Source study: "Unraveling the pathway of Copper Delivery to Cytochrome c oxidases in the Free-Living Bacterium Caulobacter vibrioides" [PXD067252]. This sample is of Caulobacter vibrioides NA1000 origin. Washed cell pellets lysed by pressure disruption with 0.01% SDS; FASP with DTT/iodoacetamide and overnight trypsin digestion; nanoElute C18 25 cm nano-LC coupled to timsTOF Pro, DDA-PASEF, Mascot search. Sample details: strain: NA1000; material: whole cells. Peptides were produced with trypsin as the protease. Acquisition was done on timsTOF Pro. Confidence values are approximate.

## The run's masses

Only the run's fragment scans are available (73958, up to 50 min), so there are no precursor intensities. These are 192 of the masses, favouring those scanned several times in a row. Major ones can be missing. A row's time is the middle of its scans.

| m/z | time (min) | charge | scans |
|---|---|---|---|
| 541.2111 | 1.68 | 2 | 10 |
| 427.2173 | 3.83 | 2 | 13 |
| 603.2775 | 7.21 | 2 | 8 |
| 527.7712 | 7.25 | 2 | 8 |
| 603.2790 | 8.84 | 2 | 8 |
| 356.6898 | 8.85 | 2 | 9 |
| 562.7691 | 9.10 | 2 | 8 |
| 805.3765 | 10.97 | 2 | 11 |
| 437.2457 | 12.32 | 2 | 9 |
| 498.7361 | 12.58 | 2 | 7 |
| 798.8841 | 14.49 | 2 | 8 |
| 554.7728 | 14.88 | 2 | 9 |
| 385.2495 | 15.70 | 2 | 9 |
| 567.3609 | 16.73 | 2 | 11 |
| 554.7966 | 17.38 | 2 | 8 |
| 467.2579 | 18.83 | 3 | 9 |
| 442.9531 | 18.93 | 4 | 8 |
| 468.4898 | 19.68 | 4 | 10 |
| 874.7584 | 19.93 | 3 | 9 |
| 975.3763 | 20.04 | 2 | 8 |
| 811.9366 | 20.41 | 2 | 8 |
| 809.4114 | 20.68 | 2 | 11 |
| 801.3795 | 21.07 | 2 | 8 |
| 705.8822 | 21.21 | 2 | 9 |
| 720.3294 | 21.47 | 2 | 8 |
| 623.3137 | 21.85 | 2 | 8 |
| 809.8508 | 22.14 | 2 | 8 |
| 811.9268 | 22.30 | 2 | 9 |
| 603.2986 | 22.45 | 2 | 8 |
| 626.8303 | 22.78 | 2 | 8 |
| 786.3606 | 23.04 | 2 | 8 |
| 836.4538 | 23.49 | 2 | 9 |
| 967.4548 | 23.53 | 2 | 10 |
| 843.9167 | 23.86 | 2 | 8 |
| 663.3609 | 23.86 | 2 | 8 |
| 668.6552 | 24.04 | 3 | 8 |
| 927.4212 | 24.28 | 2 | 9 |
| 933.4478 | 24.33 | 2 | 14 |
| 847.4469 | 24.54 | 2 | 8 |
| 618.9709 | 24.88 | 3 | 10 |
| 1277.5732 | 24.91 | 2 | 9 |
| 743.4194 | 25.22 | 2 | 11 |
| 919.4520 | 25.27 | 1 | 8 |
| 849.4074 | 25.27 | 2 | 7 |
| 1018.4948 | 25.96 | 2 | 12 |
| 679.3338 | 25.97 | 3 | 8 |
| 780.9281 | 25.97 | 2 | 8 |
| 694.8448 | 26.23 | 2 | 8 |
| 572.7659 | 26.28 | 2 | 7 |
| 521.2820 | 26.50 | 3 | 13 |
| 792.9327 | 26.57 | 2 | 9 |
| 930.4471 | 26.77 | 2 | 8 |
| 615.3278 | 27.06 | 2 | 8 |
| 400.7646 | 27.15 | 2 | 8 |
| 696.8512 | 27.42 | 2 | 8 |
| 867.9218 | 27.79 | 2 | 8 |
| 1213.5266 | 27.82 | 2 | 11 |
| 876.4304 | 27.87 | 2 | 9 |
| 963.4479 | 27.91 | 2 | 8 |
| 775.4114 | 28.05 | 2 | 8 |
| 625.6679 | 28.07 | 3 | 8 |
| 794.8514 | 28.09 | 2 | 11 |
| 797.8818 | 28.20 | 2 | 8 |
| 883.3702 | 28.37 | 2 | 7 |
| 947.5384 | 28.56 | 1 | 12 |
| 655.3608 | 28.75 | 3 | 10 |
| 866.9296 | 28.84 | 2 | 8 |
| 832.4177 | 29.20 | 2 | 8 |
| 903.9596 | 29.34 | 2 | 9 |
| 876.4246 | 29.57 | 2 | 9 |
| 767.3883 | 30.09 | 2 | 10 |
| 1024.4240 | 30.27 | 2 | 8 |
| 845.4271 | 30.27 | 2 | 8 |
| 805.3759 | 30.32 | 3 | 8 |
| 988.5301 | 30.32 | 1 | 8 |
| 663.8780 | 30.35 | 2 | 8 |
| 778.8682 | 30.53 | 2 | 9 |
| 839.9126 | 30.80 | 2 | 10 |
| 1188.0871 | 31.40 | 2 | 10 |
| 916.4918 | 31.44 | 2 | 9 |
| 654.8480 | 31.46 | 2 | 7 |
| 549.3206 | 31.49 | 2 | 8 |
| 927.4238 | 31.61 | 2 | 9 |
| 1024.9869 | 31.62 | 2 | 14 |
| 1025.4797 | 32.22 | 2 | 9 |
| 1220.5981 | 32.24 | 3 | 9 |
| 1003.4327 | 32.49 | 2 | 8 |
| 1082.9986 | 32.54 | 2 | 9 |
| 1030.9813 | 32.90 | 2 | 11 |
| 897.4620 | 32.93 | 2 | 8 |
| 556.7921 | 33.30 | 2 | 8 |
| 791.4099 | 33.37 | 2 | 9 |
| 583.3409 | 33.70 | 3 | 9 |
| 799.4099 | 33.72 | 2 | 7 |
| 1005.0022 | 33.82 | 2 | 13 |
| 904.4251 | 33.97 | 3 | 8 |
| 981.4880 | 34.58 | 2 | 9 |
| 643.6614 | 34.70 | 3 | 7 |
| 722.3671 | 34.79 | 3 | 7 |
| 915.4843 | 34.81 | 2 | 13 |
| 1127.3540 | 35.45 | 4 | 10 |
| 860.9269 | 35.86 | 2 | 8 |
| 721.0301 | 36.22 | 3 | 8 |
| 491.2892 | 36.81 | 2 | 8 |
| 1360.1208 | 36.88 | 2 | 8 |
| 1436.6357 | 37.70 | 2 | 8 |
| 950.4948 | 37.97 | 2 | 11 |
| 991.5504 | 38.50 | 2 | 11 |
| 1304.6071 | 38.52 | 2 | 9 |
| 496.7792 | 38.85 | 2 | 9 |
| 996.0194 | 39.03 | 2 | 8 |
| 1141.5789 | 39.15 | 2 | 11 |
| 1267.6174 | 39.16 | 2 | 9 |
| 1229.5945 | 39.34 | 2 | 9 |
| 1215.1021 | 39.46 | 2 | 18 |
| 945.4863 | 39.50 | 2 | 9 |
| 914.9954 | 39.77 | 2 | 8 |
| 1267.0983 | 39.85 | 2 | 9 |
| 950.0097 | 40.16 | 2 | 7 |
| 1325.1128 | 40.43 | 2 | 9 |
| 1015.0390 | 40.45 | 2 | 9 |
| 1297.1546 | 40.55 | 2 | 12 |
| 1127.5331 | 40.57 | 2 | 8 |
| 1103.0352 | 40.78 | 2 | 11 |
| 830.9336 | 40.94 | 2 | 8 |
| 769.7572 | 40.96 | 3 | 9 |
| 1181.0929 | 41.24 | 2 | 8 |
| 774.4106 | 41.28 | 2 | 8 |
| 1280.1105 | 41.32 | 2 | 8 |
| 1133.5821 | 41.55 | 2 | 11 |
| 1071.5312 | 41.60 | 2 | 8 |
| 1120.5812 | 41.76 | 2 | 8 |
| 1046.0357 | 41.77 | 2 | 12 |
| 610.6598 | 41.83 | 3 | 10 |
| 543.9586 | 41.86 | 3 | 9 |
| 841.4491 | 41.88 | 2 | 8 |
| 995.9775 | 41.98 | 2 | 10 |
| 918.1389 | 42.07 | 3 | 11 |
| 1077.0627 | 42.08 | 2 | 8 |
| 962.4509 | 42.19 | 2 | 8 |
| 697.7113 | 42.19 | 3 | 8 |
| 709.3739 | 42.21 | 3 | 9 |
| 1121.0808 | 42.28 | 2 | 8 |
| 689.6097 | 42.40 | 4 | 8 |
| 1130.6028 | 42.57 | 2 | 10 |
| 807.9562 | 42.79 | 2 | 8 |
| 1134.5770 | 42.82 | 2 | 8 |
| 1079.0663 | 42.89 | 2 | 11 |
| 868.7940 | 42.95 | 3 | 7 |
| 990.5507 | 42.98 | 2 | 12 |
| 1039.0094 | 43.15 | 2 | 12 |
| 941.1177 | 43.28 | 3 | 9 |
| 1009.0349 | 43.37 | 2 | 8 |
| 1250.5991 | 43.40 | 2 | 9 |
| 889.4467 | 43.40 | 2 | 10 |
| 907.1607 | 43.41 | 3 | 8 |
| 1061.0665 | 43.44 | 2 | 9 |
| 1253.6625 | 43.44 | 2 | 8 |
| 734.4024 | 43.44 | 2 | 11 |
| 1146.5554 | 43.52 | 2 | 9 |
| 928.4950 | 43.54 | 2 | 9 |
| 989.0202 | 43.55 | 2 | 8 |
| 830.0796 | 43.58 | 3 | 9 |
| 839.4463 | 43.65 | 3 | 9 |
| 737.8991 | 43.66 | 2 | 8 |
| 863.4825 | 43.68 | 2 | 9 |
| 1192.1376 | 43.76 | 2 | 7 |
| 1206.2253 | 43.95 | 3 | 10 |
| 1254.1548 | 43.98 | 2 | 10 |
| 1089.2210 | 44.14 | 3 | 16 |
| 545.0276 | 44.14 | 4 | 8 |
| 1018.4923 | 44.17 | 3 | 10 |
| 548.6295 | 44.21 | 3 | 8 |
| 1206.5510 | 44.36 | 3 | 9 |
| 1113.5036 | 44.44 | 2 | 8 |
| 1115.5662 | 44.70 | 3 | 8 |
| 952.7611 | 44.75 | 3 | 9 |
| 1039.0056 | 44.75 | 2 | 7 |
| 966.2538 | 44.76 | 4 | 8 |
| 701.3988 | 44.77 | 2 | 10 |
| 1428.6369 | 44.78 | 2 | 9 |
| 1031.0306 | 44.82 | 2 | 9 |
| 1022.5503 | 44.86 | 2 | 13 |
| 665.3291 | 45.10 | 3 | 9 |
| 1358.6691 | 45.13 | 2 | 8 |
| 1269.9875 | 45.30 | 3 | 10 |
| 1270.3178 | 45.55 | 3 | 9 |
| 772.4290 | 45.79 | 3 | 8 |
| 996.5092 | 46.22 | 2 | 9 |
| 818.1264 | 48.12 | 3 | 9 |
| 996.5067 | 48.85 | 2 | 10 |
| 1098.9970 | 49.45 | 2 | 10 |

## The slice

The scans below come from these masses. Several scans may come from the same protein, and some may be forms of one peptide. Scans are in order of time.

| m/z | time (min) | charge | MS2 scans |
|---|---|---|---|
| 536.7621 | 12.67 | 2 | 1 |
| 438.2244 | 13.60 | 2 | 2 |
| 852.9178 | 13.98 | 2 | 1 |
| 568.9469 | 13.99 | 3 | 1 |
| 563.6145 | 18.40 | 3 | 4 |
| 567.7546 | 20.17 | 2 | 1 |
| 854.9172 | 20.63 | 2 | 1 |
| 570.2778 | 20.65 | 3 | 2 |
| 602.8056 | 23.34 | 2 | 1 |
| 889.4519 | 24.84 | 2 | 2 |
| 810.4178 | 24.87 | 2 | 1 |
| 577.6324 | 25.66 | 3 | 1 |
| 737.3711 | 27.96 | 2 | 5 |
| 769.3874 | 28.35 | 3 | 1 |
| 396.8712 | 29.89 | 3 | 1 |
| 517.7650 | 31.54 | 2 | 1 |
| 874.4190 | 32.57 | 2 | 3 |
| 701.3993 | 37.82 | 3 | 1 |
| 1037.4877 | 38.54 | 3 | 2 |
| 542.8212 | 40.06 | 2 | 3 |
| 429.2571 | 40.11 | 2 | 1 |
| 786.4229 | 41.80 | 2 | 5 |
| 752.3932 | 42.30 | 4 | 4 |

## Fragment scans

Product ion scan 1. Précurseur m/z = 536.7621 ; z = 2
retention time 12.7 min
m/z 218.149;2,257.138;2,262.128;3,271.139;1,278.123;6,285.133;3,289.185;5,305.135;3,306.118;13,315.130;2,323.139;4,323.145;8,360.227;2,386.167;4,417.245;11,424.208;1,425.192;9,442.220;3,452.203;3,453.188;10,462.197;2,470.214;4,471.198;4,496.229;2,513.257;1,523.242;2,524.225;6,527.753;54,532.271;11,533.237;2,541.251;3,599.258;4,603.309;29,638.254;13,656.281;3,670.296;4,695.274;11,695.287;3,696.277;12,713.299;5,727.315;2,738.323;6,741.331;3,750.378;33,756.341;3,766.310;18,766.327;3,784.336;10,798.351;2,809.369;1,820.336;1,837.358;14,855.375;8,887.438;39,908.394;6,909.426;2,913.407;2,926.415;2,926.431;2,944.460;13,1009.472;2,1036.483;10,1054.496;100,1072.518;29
Proposed sequence: QGHFADGAAAK, firm, 99%
Labelled peaks:
218.149 y2
257.138 internal HF-CO
262.128 b5-H2O(2+)
271.139 internal GAAA
285.133 internal HF
289.185 y3
305.135 b3-H2O
306.118 b3-NH3
315.130 internal ADGA
323.145 b3
360.227 y4
417.245 y5
442.220 a4
452.203 b4-H2O
453.188 b4-NH3
470.214 b4
471.198 internal HFAD
513.257 a5
523.242 b5-H2O
524.225 b5-NH3
527.753 p-H2O(2+)
532.271 y6
541.251 b5
603.309 y7
656.281 b6
695.287 b7-H2O
696.277 b7-NH3
713.299 b7
750.378 y8
756.341 a8
766.327 b8-H2O
784.336 b8
837.358 b9-H2O
855.375 b9
887.438 y9
908.394 b10-H2O
926.415 b10
944.460 y10
1072.518 p

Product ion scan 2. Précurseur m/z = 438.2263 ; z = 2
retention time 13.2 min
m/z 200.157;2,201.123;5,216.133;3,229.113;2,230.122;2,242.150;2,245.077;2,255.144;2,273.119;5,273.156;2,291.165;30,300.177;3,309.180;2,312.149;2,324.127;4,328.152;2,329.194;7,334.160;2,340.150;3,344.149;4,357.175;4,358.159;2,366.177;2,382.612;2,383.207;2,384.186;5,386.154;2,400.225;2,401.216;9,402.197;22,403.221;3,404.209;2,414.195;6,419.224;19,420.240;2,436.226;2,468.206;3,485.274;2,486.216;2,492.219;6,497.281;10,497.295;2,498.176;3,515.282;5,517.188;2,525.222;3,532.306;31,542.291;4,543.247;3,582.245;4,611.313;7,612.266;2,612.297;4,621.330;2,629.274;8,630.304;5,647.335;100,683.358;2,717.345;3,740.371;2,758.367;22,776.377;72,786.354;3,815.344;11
Proposed sequence: VEDIQGSK, firm, 99%
Labelled peaks:
201.123 a2
216.133 y2-H2O
242.150 internal IQ
245.077 internal ED
273.119 internal QGS
273.156 y3-H2O
291.165 y3
340.150 internal EDI-H2O
344.149 b3
357.175 internal DIQ
358.159 internal EDI
401.216 y4-H2O
402.197 y4-NH3
414.195 internal DIQG
419.224 y4
486.216 internal EDIQ
515.282 y5-NH3
532.306 y5
630.304 y6-NH3
647.335 y6
758.367 y7-H2O
776.377 y7

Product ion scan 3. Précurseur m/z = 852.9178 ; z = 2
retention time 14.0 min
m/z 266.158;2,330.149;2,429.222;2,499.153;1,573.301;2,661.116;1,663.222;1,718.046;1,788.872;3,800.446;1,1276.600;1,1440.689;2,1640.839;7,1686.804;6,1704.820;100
Proposed sequence: KHYSGNM(ox)QGLQQAAR, good, 90%
Labelled peaks:
266.158 b2
429.222 b3
573.301 y5
788.872 y14(2+)
1276.600 y12
1704.820 p

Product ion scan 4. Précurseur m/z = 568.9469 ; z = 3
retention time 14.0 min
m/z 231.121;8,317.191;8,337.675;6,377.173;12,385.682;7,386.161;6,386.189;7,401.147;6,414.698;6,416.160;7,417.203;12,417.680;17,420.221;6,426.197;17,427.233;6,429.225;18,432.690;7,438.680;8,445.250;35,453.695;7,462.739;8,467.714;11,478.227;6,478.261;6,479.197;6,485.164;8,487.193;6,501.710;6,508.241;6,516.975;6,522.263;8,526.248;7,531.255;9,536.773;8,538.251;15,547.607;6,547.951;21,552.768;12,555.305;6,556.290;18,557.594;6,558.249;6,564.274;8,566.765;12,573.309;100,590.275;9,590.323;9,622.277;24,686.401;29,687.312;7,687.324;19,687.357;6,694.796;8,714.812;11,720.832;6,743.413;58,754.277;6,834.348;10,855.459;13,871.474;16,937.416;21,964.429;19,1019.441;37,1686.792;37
Proposed sequence: KHYSGNM(ox)QGLQQAAR, firm, 99%
Labelled peaks:
317.191 y3
417.680 b7(2+)
429.225 b3
445.250 y4
501.710 b9-NH3(2+)
526.248 y14(3+)
556.290 y5-NH3
558.249 b10-NH3(2+)
566.765 b10(2+)
573.309 y5
622.277 b11-NH3(2+)
686.401 y6
687.324 b6
743.413 y7
834.348 b7
871.474 y8
1019.441 b9

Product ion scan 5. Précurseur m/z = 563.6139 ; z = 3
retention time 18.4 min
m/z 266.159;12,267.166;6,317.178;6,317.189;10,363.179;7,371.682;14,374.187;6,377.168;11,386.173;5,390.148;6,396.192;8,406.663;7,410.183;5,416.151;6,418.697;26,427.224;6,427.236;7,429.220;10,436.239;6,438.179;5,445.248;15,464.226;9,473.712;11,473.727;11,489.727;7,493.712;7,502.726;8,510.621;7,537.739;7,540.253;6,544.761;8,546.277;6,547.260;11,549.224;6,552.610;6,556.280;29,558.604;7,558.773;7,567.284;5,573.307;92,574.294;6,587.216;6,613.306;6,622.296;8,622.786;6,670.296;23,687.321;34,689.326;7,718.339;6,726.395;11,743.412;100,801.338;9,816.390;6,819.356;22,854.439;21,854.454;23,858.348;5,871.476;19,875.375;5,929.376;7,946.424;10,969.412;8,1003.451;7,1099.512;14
Against scan 4, this peptide measures about 16.00 Da lighter. Recurring here: scan 4's b3, b6, y3, y4, y5, y7 and y8. Shifted by that mass, divided by the ion's charge: that scan's b9 to 1003.451, b10(2+) to 558.773.
Proposed sequence: KHYSGNMQGLQQAAR, firm, 99%
Labelled peaks:
266.159 b2
317.189 y3
427.236 y4-H2O
429.220 b3
436.239 y8(2+)
445.248 y4
473.712 b8(2+)
493.712 b9-NH3(2+)
556.280 y5-NH3
558.773 b10(2+)
573.307 y5
622.296 y12-NH3(2+)
622.786 b11(2+)
670.296 b6-NH3
687.321 b6
726.395 y7-NH3
743.412 y7
801.338 b7-NH3
854.454 y8-NH3
871.476 y8
929.376 b8-NH3
946.424 b8
1003.451 b9
1099.512 b10-NH3

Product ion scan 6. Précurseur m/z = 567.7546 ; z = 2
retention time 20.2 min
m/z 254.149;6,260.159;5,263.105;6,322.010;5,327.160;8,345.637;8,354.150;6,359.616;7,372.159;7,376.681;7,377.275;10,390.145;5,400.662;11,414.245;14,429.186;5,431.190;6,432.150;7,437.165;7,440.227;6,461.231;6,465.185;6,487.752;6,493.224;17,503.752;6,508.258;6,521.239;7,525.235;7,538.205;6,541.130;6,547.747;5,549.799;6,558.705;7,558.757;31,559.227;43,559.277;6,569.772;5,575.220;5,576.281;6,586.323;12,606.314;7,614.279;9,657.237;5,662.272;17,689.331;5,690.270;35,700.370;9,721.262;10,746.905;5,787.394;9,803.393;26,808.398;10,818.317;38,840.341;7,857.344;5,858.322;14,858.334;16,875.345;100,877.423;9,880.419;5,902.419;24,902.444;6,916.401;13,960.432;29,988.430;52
Proposed sequence: HYSGNMQGLQ, good, 95%
Labelled peaks:
260.159 y2
345.637 b6(2+)
390.145 internal SGNM
400.662 b7-H2O(2+)
558.757 p-H2O(2+)
559.227 b5
576.281 y5
662.272 a6
690.270 b6
818.317 b7
857.344 b8-H2O
858.322 b8-NH3
875.345 b8
960.432 a9
988.430 b9

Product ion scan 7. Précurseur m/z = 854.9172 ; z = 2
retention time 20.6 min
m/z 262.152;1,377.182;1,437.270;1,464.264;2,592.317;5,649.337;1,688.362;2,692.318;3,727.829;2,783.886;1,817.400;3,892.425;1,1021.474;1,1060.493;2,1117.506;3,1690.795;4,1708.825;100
Proposed sequence: AALAHQGGADEPLTDSR, firm, 99%
Labelled peaks:
262.152 y2
377.182 y3
464.264 b5
592.317 b6
649.337 b7
688.362 y6
783.886 y15(2+)
817.400 y7
892.425 b10
1021.474 b11
1060.493 y10
1117.506 y11
1708.825 p

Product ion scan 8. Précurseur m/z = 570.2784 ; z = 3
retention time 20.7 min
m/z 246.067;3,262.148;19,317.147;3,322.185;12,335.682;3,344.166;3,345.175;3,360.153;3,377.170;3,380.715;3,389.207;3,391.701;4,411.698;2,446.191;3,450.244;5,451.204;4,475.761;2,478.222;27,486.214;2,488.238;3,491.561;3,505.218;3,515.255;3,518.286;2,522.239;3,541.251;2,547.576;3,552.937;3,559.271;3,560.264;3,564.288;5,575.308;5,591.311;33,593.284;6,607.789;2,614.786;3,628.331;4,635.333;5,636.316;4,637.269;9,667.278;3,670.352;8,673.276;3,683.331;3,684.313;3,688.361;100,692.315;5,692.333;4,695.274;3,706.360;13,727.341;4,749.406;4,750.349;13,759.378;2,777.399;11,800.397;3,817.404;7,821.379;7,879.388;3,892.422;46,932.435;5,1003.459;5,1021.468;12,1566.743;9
Same neutral mass as scan 7, at another charge and at about the same time. Shared peaks include scan 7's b10, b11, y2, y6 and y7.
Proposed sequence: AALAHQGGADEPLTDSR, firm, 99%
Labelled peaks:
262.148 y2
322.185 internal LAH
335.682 y6-H2O(2+)
345.175 b8-NH3(2+)
360.153 y3-NH3
389.207 b9(2+)
450.244 internal LAHQ
478.222 y4
522.239 y10-NH3(2+)
559.271 y11(2+)
591.311 y5
607.789 b13-NH3(2+)
614.786 y12-NH3(2+)
670.352 y6-H2O
688.361 y6
706.360 b8
727.341 y14(2+)
749.406 a9
759.378 b9-H2O
777.399 b9
817.404 y7
892.422 b10
932.435 y8
1003.459 y9
1021.468 b11
1566.743 y15

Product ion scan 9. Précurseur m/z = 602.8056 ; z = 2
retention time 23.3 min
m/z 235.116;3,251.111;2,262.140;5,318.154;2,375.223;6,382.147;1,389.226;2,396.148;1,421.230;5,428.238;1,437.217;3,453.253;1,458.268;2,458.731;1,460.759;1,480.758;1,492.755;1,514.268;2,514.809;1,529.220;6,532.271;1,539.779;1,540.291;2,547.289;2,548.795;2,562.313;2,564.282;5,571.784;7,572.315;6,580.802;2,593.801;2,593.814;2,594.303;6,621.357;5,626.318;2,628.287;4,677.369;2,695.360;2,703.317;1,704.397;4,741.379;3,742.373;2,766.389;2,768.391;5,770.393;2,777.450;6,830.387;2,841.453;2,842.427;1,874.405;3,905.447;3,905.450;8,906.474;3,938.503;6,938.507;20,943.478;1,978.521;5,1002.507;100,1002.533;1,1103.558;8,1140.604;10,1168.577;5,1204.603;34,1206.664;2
Proposed sequence: TTPHM(ox)FVIDK, firm, 99%
Labelled peaks:
262.140 y2
375.223 y3
437.217 b4
492.755 y8-H2O(2+)
529.220 internal PHM(ox)F
593.801 p-H2O(2+)
594.303 p-NH3(2+)
621.357 y5
628.287 internal PHM(ox)FV
704.397 y6-CH4SO
741.379 internal PHM(ox)FVI
766.389 b7-CH4SO
768.391 y6
830.387 b7
841.453 y7-CH4SO
905.450 y7
938.507 y8-CH4SO
943.478 b8
1002.507 y8
1103.558 y9
1204.603 p

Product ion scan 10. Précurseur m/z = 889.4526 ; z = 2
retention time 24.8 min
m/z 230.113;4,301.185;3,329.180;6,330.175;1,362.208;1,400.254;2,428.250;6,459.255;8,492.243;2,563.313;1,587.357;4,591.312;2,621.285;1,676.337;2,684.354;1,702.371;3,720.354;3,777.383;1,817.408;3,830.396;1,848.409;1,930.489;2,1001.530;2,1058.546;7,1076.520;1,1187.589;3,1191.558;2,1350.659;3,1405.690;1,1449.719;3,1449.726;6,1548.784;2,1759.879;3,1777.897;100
Proposed sequence: TGAVVYEGAIDDKPTNK, firm, 99%
Labelled peaks:
230.113 b3
301.185 a4
329.180 b4
362.208 y3
400.254 a5
428.250 b5
459.255 y4
587.357 y5
591.312 b6
684.354 y6-H2O
702.371 y6
720.354 b7
777.383 b8
817.408 y7
830.396 b9-H2O
848.409 b9
930.489 y8
1001.530 y9
1058.546 y10
1076.520 b11
1187.589 y11
1191.558 b12
1350.659 y12
1449.719 y13
1548.784 y14
1777.897 p

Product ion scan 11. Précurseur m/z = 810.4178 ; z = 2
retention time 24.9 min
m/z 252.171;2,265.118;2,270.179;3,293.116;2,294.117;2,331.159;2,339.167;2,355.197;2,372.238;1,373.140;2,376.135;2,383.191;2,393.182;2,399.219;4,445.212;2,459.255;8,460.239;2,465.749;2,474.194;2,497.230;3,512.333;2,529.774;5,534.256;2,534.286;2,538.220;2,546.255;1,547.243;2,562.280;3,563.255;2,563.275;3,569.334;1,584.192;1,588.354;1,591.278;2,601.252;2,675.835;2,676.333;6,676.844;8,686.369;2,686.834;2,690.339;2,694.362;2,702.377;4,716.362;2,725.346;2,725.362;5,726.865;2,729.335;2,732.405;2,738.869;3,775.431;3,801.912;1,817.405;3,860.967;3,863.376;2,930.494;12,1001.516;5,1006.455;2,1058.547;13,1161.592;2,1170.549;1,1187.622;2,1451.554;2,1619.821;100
Relative to scan 10, the neutral mass is about 158.07 Da lighter. The peaks in common include that scan's y4, y6, y7, y8, y9 and y10. Shifted by that mass: that scan's b5 to 270.179 (b3 here), b7 to 562.280 (b5 here), b9 to 690.339 (b7 here).
Proposed sequence: AVVYEGAIDDKPTNK, firm, 99%
Labelled peaks:
252.171 b3-H2O
270.179 b3
459.255 y4
465.749 y8(2+)
529.774 y10(2+)
562.280 b5
569.334 y5-H2O
675.835 y12(2+)
690.339 b7
702.377 y6
716.362 y13-H2O(2+)
725.362 y13(2+)
801.912 p-NH3(2+)
817.405 y7
930.494 y8
1001.516 y9
1058.547 y10
1161.592 b11
1170.549 y11-NH3
1619.821 p

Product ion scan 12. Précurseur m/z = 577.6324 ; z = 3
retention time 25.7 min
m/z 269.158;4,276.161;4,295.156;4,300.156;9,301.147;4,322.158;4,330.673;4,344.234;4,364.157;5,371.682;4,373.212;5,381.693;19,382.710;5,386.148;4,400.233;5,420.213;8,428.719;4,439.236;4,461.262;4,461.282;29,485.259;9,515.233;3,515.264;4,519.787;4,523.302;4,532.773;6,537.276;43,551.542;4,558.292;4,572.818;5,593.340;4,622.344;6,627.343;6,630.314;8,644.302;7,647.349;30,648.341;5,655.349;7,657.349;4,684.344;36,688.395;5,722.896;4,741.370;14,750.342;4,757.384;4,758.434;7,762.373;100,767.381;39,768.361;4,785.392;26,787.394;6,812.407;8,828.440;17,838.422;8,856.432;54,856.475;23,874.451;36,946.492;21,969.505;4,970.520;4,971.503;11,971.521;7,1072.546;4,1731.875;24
Proposed sequence: RPAPDFTAIDADGKTR, firm, 99%
Labelled peaks:
276.161 y2
300.156 internal AID
381.693 y7(2+)
428.719 b8(2+)
461.282 y4
485.259 b9(2+)
515.264 y10-H2O(2+)
537.276 b5
558.292 y5-H2O
630.314 y6-NH3
647.349 y6
684.344 b6
762.373 y7
767.381 b7-H2O
768.361 b7-NH3
785.392 b7
838.422 b8-H2O
856.432 b8
946.492 y9
969.505 b9

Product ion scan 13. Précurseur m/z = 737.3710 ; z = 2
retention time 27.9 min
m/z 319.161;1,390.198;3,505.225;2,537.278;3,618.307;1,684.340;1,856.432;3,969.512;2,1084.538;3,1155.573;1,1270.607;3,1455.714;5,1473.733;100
Relative to scan 12, the neutral mass is about 257.15 Da lighter. Recurring here: that scan's b5, b6, b8 and b9. Shifted by that mass: scan 12's y6 to 390.198 (y4 here), y7 to 505.225 (y5 here).
Proposed sequence: RPAPDFTAIDADGK, firm, 99%
Labelled peaks:
319.161 y3
390.198 y4
505.225 y5
537.278 b5
618.307 y6
684.340 b6
856.432 b8
969.512 b9
1084.538 b10
1155.573 b11
1270.607 b12
1473.733 p

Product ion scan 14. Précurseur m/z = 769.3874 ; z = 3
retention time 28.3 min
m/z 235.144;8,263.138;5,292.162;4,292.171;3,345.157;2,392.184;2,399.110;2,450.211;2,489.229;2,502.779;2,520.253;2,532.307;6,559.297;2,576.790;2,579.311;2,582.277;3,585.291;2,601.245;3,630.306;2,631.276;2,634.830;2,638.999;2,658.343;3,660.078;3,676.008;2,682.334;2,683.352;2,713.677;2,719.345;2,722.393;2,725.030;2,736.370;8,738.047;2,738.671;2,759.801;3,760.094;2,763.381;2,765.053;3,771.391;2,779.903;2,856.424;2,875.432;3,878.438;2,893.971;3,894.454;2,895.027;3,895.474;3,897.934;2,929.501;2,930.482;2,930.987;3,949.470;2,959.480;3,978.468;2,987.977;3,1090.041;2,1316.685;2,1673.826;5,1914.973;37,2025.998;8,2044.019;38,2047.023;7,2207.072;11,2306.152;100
Proposed sequence: VYEGAIDDKPTNKVEDIQGSK, firm, 99%
Labelled peaks:
235.144 a2
263.138 b2
392.184 b3
532.307 y5
559.297 y10(2+)
630.306 y6-NH3
638.999 y18(3+)
658.343 y12(2+)
722.393 y13(2+)
763.381 p-H2O(3+)
771.391 y14-NH3(2+)
779.903 y14(2+)
875.432 y8
893.971 y16(2+)
949.470 y18-NH3(2+)
1673.826 y15
1914.973 y18
2025.998 y19-H2O
2044.019 y19
2207.072 y20
2306.152 p

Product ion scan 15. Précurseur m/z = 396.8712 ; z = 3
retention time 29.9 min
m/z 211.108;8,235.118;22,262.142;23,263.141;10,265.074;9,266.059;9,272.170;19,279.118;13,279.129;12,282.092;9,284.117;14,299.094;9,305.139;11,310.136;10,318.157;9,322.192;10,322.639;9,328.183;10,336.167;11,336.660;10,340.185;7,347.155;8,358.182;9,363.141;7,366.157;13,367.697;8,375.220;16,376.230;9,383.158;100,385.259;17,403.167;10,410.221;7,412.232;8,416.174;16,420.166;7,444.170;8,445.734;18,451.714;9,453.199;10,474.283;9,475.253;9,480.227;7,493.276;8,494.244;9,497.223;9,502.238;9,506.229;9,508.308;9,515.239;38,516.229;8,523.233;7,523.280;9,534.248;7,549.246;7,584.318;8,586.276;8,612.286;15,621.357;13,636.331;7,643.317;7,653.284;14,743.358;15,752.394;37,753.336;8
Relative to scan 9, this peptide measures about 16.00 Da lighter. The peaks in common include that scan's y2, y3 and y5. Moved by the same mass: scan 9's y6 to 752.394.
Proposed sequence: TTPHMFVIDK, good, 90%
Labelled peaks:
262.142 y2
367.697 y6-H2O(2+)
375.220 y3
474.283 y4
621.357 y5
752.394 y6

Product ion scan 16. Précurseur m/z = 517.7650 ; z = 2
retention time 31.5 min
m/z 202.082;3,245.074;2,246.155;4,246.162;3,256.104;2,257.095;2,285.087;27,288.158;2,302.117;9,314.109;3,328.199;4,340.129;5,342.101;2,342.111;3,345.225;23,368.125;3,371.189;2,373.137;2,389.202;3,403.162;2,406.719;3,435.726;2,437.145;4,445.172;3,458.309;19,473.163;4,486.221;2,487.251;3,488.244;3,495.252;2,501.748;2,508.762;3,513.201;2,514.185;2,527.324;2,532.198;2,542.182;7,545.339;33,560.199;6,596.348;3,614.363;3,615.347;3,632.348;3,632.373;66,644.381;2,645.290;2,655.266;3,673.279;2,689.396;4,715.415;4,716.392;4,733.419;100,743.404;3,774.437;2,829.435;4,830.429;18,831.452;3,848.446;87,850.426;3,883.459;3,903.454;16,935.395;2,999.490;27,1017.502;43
Proposed sequence: WDTSSLVAR, firm, 99%
Labelled peaks:
246.155 y2
288.158 internal SSL
302.117 b2
328.199 y3-NH3
345.225 y3
389.202 internal TSSL
403.162 b3
458.309 y4
508.762 p-H2O(2+)
527.324 y5-H2O
545.339 y5
614.363 y6-H2O
615.347 y6-NH3
632.373 y6
715.415 y7-H2O
716.392 y7-NH3
733.419 y7
830.429 y8-H2O
848.446 y8

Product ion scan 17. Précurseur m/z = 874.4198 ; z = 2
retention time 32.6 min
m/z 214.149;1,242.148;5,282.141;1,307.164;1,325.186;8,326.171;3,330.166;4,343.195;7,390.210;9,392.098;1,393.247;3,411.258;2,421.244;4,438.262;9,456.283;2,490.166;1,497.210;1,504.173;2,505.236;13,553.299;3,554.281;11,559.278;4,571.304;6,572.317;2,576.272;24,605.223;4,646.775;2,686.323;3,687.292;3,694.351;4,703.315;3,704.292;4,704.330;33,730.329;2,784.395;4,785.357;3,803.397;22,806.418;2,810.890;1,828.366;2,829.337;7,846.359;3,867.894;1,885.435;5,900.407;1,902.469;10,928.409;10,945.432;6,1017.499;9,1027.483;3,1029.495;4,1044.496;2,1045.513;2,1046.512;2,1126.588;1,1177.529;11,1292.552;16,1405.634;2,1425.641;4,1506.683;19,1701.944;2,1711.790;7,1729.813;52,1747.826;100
Proposed sequence: QITLDC(cam)DVVQADGGTR, firm, 99%
Labelled peaks:
242.148 b2
325.186 b3-H2O
326.171 b3-NH3
330.166 internal TLD
343.195 b3
390.210 y4
438.262 b4-H2O
456.283 b4
504.173 internal LDC(cam)D
505.236 y5
553.299 b5-H2O
554.281 b5-NH3
571.304 b5
576.272 y6
646.775 y12(2+)
686.323 y7-H2O
703.315 y13(2+)
704.330 y7
803.397 y8
828.366 b7-H2O
829.337 b7-NH3
846.359 b7
885.435 y9-NH3
902.469 y9
928.409 b8-NH3
945.432 b8
1017.499 y10
1027.483 b9-NH3
1044.496 b9
1177.529 y11
1292.552 y12
1405.634 y13
1506.683 y14
1747.826 p

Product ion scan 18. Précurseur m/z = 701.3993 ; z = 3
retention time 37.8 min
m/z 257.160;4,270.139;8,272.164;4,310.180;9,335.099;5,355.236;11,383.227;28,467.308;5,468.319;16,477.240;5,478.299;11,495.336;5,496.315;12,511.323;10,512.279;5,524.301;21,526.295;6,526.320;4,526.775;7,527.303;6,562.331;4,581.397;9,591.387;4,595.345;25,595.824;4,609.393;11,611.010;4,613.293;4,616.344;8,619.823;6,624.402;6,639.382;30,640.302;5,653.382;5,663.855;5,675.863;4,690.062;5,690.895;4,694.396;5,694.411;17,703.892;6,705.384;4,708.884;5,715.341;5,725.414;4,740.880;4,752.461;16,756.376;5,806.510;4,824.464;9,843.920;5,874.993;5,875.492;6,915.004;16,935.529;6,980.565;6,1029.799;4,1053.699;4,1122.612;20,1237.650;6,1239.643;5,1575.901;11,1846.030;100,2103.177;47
Proposed sequence: GAKPTALLLDADNKVATLYK, firm, 99%
Labelled peaks:
257.160 b3
310.180 y2
383.227 internal PTAL
524.301 y4
526.295 b6
526.320 b11(2+)
595.345 y5
609.393 internal PTALLL
639.382 b7
675.863 y12(2+)
694.411 y6
752.461 b8
824.464 y15(2+)
874.993 y16(2+)
875.492 y16(2+) iso1
915.004 y17-NH3(2+)
980.565 b10
1122.612 y10
1237.650 y11
1846.030 y17

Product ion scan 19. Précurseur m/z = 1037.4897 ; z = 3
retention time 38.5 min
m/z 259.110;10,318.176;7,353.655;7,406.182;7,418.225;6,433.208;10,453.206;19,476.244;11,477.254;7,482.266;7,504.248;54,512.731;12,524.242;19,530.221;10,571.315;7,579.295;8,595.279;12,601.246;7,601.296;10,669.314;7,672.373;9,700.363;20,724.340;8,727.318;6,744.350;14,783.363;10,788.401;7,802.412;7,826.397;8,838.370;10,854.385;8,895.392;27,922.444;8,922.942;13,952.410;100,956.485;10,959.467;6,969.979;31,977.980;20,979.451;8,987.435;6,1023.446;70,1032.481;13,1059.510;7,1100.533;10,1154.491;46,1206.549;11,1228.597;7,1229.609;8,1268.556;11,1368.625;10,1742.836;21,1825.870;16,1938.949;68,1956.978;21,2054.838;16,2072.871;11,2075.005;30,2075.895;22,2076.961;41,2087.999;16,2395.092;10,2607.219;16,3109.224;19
Proposed sequence: AFVDAPVSGGQAGAESGQLTIMAGGDQAAYDR, firm, 99%
Labelled peaks:
318.176 b3
353.655 y6-NH3(2+)
433.208 b4
453.206 y3
504.248 b5
524.242 y4
595.279 y5
601.296 b6
672.373 a7
700.363 b7
826.397 b9-H2O
838.370 y7
895.392 y8
952.410 y9
1023.446 y10
1032.481 y21-H2O(2+)
1100.533 b12
1154.491 y11
1228.597 b14
1229.609 b14 iso1
1368.625 y13
1742.836 b19
1825.870 b20-H2O
1938.949 b21-H2O
1956.978 b21
2087.999 b22
2607.219 y27

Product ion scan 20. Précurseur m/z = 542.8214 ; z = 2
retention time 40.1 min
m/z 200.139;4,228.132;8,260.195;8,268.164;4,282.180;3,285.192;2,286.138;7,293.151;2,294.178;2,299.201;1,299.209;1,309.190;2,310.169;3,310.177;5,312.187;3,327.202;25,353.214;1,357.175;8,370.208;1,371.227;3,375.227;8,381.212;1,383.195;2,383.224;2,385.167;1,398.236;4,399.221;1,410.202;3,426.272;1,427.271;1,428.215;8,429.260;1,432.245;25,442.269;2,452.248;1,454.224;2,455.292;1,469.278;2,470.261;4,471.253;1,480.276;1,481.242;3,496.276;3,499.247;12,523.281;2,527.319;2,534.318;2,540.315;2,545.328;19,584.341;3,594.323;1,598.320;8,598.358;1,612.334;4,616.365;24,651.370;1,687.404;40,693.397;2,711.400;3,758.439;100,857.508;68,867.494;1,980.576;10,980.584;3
Proposed sequence: NLVAAALGDLK, firm, 99%
Labelled peaks:
200.139 a2
228.132 b2
260.195 y2
286.138 internal LGD
299.209 a3
309.190 b3-H2O
310.177 b3-NH3
327.202 b3
357.175 internal ALGD
375.227 y3
381.212 b4-NH3
398.236 b4
399.221 internal LGDL
429.260 y9(2+)
432.245 y4
452.248 b5-NH3
469.278 b5
523.281 b6-NH3
527.319 y5-H2O
534.318 p-NH3(2+)
540.315 b6
545.328 y5
598.358 y6-H2O
616.365 y6
687.404 y7
693.397 b8-NH3
758.439 y8
857.508 y9

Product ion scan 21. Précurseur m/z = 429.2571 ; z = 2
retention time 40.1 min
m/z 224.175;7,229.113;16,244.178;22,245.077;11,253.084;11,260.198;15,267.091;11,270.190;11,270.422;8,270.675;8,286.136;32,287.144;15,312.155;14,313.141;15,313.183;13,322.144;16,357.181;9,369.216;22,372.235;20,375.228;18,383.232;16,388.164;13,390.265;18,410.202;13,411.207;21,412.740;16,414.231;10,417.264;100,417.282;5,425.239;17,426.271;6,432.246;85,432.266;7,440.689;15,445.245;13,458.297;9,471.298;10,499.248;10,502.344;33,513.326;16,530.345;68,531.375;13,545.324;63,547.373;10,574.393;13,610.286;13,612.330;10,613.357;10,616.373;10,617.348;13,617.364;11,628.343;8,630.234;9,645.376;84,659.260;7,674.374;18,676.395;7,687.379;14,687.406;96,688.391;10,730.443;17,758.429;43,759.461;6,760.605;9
Against scan 20, this peptide measures about 227.13 Da lighter. Shared peaks include scan 20's y2, y3, y4, y5, y6, y7 and y8. Shifted by that mass: that scan's b6 to 313.183 (b4 here).
Proposed sequence: VAAALGDLK, firm, 99%
Labelled peaks:
260.198 y2
313.183 b4
375.228 y3
414.231 y4-H2O
426.271 b5
432.246 y4
545.324 y5
616.373 y6
687.406 y7
758.429 y8

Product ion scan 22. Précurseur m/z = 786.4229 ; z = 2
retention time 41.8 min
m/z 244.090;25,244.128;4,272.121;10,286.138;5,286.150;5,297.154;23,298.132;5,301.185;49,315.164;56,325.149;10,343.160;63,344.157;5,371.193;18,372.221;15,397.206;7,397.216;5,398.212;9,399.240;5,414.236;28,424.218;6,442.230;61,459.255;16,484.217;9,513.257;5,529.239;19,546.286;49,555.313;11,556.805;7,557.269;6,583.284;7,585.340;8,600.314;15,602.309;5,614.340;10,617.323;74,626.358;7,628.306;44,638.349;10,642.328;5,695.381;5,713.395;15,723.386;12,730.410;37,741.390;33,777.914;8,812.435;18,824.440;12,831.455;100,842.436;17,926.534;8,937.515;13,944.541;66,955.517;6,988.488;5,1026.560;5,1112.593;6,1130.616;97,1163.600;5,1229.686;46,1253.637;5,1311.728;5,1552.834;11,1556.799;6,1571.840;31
Proposed sequence: ADGVVWLTIASSAPGK, firm, 99%
Labelled peaks:
244.090 b3
272.121 internal DGV
301.185 y3
315.164 a4
325.149 b4-H2O
343.160 b4
371.193 internal DGVV
372.221 y4
399.240 internal VWL
414.236 a5
424.218 b5-H2O
442.230 b5
459.255 y5
546.286 y6
556.805 y11-H2O(2+)
600.314 a6
617.323 y7
628.306 b6
713.395 a7
723.386 b7-H2O
730.410 y8
741.390 b7
777.914 p-NH3(2+)
831.455 y9
842.436 b8
926.534 y10-H2O
937.515 b9-H2O
944.541 y10
955.517 b9
1026.560 b10
1130.616 y11
1229.686 y12
1253.637 b13-H2O
1311.728 y13-NH3
1571.840 p

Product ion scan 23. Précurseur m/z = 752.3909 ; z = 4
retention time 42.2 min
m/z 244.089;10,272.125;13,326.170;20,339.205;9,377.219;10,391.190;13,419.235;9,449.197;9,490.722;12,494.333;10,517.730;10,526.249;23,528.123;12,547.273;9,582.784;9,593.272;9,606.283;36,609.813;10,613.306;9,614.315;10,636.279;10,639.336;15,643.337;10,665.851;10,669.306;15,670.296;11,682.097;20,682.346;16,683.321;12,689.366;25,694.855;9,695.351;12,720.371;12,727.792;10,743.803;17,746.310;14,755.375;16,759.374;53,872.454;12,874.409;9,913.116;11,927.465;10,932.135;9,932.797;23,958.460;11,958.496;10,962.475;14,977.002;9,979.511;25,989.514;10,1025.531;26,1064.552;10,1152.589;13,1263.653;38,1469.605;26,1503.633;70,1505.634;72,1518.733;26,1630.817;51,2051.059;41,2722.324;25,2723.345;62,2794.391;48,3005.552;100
Proposed sequence: VLAPIDHPDPAHLLMTGTGLTHLGSAESR, good, 90%
Labelled peaks:
326.170 internal PID
391.190 y3
494.333 b5
606.283 y6
759.374 y15(2+)
872.454 y17(2+)
932.135 y27(3+)
958.496 b9
1025.531 b20(2+)
1263.653 b12
1630.817 y16
2723.345 y26
2794.391 y27

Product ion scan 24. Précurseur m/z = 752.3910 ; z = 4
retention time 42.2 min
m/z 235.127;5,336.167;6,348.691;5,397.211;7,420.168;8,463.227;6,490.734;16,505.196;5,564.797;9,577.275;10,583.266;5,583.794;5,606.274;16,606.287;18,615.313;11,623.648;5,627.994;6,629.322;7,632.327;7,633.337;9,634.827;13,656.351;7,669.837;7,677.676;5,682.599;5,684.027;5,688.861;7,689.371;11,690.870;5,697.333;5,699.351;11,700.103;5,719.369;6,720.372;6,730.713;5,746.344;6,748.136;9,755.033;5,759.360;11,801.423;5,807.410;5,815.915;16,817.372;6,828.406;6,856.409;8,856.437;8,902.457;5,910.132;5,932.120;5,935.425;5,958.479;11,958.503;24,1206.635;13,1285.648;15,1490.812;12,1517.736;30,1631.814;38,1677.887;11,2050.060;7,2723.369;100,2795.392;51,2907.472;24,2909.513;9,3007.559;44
The same precursor as scan 23 and at about the same time. Shared peaks include that scan's b9, y6, y15(2+), y26 and y27(3+).
Proposed sequence: VLAPIDHPDPAHLLMTGTGLTHLGSAESR, good, 90%
Labelled peaks:
397.211 internal APID
463.227 internal PIDH
606.287 y6
632.327 b12(2+)
634.827 y13-NH3(2+)
684.027 b20(3+)
688.861 b13(2+)
699.351 y27(4+)
719.369 y7
748.136 p-NH3(4+)
759.360 y15(2+)
807.410 y16-NH3(2+)
815.915 y16(2+)
856.437 y8
932.120 y27(3+)
958.503 b9
1285.648 y13
1517.736 y15
2050.060 b20
2723.369 y26
2907.472 y28

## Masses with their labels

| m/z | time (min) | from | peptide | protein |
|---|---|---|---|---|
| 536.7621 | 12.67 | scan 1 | QGHFADGAAAK | Thiol-disulfide isomerase and thioredoxin (A0A0H3C425) |
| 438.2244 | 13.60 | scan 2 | VEDIQGSK | Thiol-disulfide isomerase and thioredoxin (A0A0H3C425) |
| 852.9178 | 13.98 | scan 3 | KHYSGNM(ox)QGLQQAAR | Thiol-disulfide isomerase and thioredoxin (A0A0H3C425) |
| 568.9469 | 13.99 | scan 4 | KHYSGNM(ox)QGLQQAAR | Thiol-disulfide isomerase and thioredoxin (A0A0H3C425) |
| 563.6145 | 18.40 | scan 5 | KHYSGNMQGLQQAAR | Thiol-disulfide isomerase and thioredoxin (A0A0H3C425) |
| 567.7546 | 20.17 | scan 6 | HYSGNMQGLQ | Thiol-disulfide isomerase and thioredoxin (A0A0H3C425) |
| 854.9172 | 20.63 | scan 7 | AALAHQGGADEPLTDSR | Fumarylacetoacetate (FAA) hydrolase family protein (A0A0H3C821) |
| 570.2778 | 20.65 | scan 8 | AALAHQGGADEPLTDSR | Fumarylacetoacetate (FAA) hydrolase family protein (A0A0H3C821) |
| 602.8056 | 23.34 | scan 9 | TTPHM(ox)FVIDK | Thiol-disulfide isomerase and thioredoxin (A0A0H3C425) |
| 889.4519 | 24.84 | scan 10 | TGAVVYEGAIDDKPTNK | Thiol-disulfide isomerase and thioredoxin (A0A0H3C425) |
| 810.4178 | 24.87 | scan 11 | AVVYEGAIDDKPTNK | Thiol-disulfide isomerase and thioredoxin (A0A0H3C425) |
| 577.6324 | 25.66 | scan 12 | RPAPDFTAIDADGKTR | Thiol-disulfide isomerase and thioredoxin (A0A0H3C425) |
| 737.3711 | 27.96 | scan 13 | RPAPDFTAIDADGK | Thiol-disulfide isomerase and thioredoxin (A0A0H3C425) |
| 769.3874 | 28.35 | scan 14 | VYEGAIDDKPTNKVEDIQGSK | Thiol-disulfide isomerase and thioredoxin (A0A0H3C425) |
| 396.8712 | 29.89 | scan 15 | TTPHMFVIDK | Thiol-disulfide isomerase and thioredoxin (A0A0H3C425) |
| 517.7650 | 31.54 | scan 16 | WDTSSLVAR | 3-hydroxyisobutyrate dehydrogenase (A0A0H3C9X7) |
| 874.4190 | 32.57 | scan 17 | QITLDC(cam)DVVQADGGTR | rph |
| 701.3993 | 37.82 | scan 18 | GAKPTALLLDADNKVATLYK | Thiol-disulfide isomerase and thioredoxin (A0A0H3C425) |
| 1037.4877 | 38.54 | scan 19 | AFVDAPVSGGQAGAESGQLTIMAGGDQAAYDR | 3-hydroxyisobutyrate dehydrogenase (A0A0H3C9X7) |
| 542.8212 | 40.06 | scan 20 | NLVAAALGDLK | Thiol-disulfide isomerase and thioredoxin (A0A0H3C425) |
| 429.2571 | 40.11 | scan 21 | VAAALGDLK | Thiol-disulfide isomerase and thioredoxin (A0A0H3C425) |
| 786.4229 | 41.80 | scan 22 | ADGVVWLTIASSAPGK | Thiol-disulfide isomerase and thioredoxin (A0A0H3C425) |
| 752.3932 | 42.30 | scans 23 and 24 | VLAPIDHPDPAHLLMTGTGLTHLGSAESR | Fumarylacetoacetate (FAA) hydrolase family protein (A0A0H3C821) |

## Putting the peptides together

- Scans 1, 2, 3, 4, 5, 6, 9, 10, 11, 12, 13, 14, 15, 18, 20, 21 and 22: 14 peptides of Thiol-disulfide isomerase and thioredoxin (CCNA_00220, A0A0H3C425). These scans cover residues 25-40, 64-105, 112-131 and 134-179 of its 201 residues.
- Scans 7, 8, 23 and 24: 2 peptides of Fumarylacetoacetate (FAA) hydrolase family protein (CCNA_01486, A0A0H3C821). These scans cover residues 73-101 and 107-123 of its 336 residues.
- Scans 16 and 19: 2 peptides of 3-hydroxyisobutyrate dehydrogenase (CCNA_01645, A0A0H3C9X7). These scans cover residues 112-143 and 273-281 of its 286 residues.